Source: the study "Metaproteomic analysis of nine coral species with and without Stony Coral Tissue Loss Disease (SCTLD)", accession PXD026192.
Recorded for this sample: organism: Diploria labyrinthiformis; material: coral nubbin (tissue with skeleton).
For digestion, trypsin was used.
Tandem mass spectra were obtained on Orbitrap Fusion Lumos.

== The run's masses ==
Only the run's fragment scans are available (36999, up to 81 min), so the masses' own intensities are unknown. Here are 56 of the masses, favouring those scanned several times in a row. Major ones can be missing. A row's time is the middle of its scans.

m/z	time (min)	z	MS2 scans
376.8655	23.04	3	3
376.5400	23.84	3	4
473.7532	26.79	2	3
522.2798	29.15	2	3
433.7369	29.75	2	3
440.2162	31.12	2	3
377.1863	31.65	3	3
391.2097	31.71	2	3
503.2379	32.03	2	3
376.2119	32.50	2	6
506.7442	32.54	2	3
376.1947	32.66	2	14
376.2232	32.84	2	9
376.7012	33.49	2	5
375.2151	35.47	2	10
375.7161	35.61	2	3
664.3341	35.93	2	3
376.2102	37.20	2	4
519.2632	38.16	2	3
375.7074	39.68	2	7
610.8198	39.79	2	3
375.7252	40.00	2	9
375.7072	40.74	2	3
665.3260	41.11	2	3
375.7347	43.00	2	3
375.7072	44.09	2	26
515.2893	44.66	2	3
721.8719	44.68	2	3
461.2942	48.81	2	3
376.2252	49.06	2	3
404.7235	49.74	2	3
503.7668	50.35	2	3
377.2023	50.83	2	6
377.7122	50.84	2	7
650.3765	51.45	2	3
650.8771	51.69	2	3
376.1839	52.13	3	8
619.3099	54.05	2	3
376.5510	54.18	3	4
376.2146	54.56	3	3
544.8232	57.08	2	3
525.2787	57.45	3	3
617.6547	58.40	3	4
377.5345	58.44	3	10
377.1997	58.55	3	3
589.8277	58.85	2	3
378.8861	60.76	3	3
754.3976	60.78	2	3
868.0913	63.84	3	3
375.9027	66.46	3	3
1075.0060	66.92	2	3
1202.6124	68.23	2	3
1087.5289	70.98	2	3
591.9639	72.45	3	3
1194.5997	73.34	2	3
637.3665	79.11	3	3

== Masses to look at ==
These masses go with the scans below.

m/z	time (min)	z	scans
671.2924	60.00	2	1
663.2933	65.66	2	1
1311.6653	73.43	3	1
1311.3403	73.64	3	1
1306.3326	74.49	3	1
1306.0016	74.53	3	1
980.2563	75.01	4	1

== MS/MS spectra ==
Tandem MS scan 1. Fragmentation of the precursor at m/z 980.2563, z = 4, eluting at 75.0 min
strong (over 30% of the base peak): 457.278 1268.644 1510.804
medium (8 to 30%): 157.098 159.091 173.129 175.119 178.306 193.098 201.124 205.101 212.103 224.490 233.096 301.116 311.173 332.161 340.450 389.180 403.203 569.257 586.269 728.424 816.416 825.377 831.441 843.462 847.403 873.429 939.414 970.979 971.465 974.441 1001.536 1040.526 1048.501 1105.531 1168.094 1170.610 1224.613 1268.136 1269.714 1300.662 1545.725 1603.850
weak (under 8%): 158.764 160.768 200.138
Peaks accounted for:
457.278: y(4)
728.424: y(7) +ASI
843.462: y(8) +D
1001.536: y(10) +GT
1300.662: y(13) +AID
1510.804: y(15) +PL
1168.094: y(23)++
1224.613: y(24)++ +L
1268.136: y(25)++ +S
233.096: b(2) +TM
332.161: b(3) +V
403.203: b(4) +A
1048.501: b(10)
1105.531: b(11) +G
586.269: b(6)-H2O
205.101: a(2)
173.129: int. IS-CO
201.124: int. IS
212.103: int. NP
311.173: int. PNV
1268.644: y(25)++ isotope
Candidate sequences:
1. TMVASNPYAIGYISLGTVDESVHPLAIDGTDASIPNVK picked at isotope +2 (0.90)

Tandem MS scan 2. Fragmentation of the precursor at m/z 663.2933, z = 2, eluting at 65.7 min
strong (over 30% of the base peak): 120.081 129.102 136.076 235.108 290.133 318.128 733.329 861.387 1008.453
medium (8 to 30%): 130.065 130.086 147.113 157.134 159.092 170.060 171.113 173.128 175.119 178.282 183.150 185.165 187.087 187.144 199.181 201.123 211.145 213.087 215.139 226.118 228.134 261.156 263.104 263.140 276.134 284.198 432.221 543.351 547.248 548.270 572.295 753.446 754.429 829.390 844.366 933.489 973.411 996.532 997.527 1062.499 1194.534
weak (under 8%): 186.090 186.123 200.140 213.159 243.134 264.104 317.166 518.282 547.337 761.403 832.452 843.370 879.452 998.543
Peaks accounted for:
175.119: y(1) +R
432.221: y(3) +EQ
547.248: y(4) +D
733.329: y(5) +W
861.387: y(6) +Q
1008.453: y(7) +F
1194.534: y(8) +W
318.128: b(2) +MW
843.370: y(6)-H2O
844.366: y(6)-NH3
290.133: a(2)
276.134: int. FQ
120.081: imm F
159.092: imm W
Candidate sequences:
1. MWFQWDEQR (0.99)

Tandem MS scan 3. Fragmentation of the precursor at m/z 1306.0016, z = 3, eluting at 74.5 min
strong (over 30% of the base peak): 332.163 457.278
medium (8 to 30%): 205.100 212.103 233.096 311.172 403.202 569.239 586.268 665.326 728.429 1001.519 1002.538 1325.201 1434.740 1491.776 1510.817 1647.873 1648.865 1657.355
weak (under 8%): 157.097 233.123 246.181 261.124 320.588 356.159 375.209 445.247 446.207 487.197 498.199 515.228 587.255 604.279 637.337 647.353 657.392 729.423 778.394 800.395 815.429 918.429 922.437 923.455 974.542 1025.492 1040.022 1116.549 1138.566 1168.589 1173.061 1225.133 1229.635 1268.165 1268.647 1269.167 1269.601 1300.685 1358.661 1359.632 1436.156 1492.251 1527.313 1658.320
Peaks accounted for:
246.181: y(2) +VK
457.278: y(4) +PN
657.392: y(6) +SI
728.429: y(7) +A
1001.519: y(10) +GTD
1116.549: y(11) +D
1229.635: y(12) +I
1300.685: y(13) +A
1510.817: y(15) +PL
1647.873: y(16) +H
1268.165: y(25)++
1434.740: y(28)++ +GYI
233.096: b(2) +TM
332.163: b(3) +V
403.202: b(4) +A
604.279: b(6) +SN
815.429: y(16)-H2O++
586.268: b(6)-H2O
587.255: b(6)-NH3
205.100: a(2)
375.209: a(4)
212.103: int. NP
261.124: int. PY
311.172: int. PNV
445.247: int. PYAI
446.207: int. NPYA
665.326: int. PYAIGY
1648.865: y(16) isotope
Candidate sequences:
1. TMVASNPYAIGYISLGTVDESVHPLAIDGTDASIPNVK (0.90)

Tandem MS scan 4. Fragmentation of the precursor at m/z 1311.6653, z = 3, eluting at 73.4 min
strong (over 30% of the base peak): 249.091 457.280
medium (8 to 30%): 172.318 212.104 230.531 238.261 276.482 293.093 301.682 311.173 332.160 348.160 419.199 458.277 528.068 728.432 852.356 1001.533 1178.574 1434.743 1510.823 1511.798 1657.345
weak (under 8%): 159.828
Peaks accounted for:
457.280: y(4)
728.432: y(7) +ASI
1001.533: y(10) +GTD
1510.823: y(15)
1434.743: y(28)++
249.091: b(2) +TM[Oxidation]
348.160: b(3) +V
419.199: b(4) +A
212.104: int. NP
311.173: int. PNV
332.160: int. PYA
Candidate sequences:
1. TM[Oxidation]VASNPYAIGYISLGTVDESVHPLAIDGTDASIPNVK picked at isotope +1 (0.45)
2. TM[Oxidation]VASN[Deamidated]PYAIGYISLGTVDESVHPLAIDGTDASIPNVK (0.10)

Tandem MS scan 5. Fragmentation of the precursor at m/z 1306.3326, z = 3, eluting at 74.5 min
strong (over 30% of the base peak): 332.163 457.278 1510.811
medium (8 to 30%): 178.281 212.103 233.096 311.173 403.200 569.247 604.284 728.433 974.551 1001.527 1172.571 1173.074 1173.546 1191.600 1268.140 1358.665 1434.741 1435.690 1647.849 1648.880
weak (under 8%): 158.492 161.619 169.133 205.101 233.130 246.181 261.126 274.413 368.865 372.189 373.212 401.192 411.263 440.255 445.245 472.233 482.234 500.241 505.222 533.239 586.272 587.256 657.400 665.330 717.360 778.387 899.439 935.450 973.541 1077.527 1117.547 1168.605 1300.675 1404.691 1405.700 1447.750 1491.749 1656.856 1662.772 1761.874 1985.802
Peaks accounted for:
246.181: y(2) +VK
457.278: y(4) +PN
657.400: y(6) +SI
728.433: y(7) +A
1001.527: y(10) +GTD
1300.675: y(13) +AID
1510.811: y(15) +PL
1647.849: y(16) +H
1268.140: y(25)++
1434.741: y(28)++ +GYI
1656.856: y(32)++
233.096: b(2) +TM
332.163: b(3) +V
403.200: b(4) +A
604.284: b(6) +SN
440.255: y(4)-NH3
586.272: b(6)-H2O
587.256: b(6)-NH3
205.101: a(2)
212.103: int. NP
233.130: int. PY-CO
261.126: int. PY
311.173: int. PNV
372.189: int. VASN
445.245: int. PYAI
665.330: int. PYAIGY
Candidate sequences:
1. TMVASNPYAIGYISLGTVDESVHPLAIDGTDASIPNVK picked at isotope +1 (0.90)

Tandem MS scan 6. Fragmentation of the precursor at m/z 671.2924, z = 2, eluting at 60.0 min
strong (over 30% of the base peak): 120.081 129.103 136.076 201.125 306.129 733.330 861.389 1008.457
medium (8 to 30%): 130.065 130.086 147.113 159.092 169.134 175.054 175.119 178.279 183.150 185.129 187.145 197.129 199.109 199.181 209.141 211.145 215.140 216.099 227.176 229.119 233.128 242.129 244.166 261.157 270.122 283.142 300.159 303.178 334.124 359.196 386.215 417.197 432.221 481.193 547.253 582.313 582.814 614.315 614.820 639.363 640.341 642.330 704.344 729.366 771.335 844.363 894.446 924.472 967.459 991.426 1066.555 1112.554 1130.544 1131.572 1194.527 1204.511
Relative to scan 2, the neutral mass is about 16.00 Da heavier. Recurring here: scan 2's y(1), y(3), y(4), y(5), y(6), y(7) and y(8). Shifted by that mass: that scan's b(2) to 334.124.
Peaks accounted for:
175.119: y(1) +R
303.178: y(2) +Q
432.221: y(3) +E
547.253: y(4) +D
733.330: y(5) +W
861.389: y(6) +Q
1008.457: y(7) +F
1194.527: y(8) +W
334.124: b(2) +M[Oxidation]W
481.193: b(3) +F
844.363: y(6)-NH3
991.426: y(7)-NH3
417.197: b(3)-CH4SO
306.129: a(2)
120.081: imm F
159.092: imm W
Candidate sequences:
1. M[Oxidation]WFQWDEQR (0.99)

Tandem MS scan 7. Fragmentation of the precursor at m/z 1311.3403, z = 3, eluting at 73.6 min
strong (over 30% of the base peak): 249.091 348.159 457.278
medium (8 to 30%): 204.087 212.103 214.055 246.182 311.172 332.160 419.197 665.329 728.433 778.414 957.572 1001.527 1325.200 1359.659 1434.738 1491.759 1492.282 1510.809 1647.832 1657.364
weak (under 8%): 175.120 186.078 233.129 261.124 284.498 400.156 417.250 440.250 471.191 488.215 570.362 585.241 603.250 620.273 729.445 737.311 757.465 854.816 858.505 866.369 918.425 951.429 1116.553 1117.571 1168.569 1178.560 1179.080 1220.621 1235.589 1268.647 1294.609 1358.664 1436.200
Relative to scan 3, this peptide measures about 16.02 Da heavier. The peaks in common include that scan's y(2), y(4), y(7), y(10), y(11), y(15) and y(28)++.
Peaks accounted for:
246.182: y(2) +VK
457.278: y(4) +PN
570.362: y(5) +I
728.433: y(7) +AS
1001.527: y(10) +GTD
1116.553: y(11) +D
1510.809: y(15)
1434.738: y(28)++
249.091: b(2) +TM[Oxidation]
348.159: b(3) +V
419.197: b(4) +A
620.273: b(6) +SN
951.429: b(9) +PYA
440.250: y(4)-NH3
488.215: b(5)-H2O
603.250: b(6)-NH3
212.103: int. NP
233.129: int. PY-CO
261.124: int. PY
311.172: int. PNV
332.160: int. PYA
665.329: int. PYAIGY
Candidate sequences:
1. TM[Oxidation]VASNPYAIGYISLGTVDESVHPLAIDGTDASIPNVK (0.90)

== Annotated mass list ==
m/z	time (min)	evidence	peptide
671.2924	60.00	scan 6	M[Oxidation]WFQWDEQR
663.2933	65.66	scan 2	MWFQWDEQR
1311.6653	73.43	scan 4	TM[Oxidation]VASNPYAIGYISLGTVDESVHPLAIDGTDASIPNVK picked at isotope +1 (only a guess)
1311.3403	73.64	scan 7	TM[Oxidation]VASNPYAIGYISLGTVDESVHPLAIDGTDASIPNVK
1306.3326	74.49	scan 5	TMVASNPYAIGYISLGTVDESVHPLAIDGTDASIPNVK picked at isotope +1
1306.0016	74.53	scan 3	TMVASNPYAIGYISLGTVDESVHPLAIDGTDASIPNVK
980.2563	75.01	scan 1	TMVASNPYAIGYISLGTVDESVHPLAIDGTDASIPNVK picked at isotope +2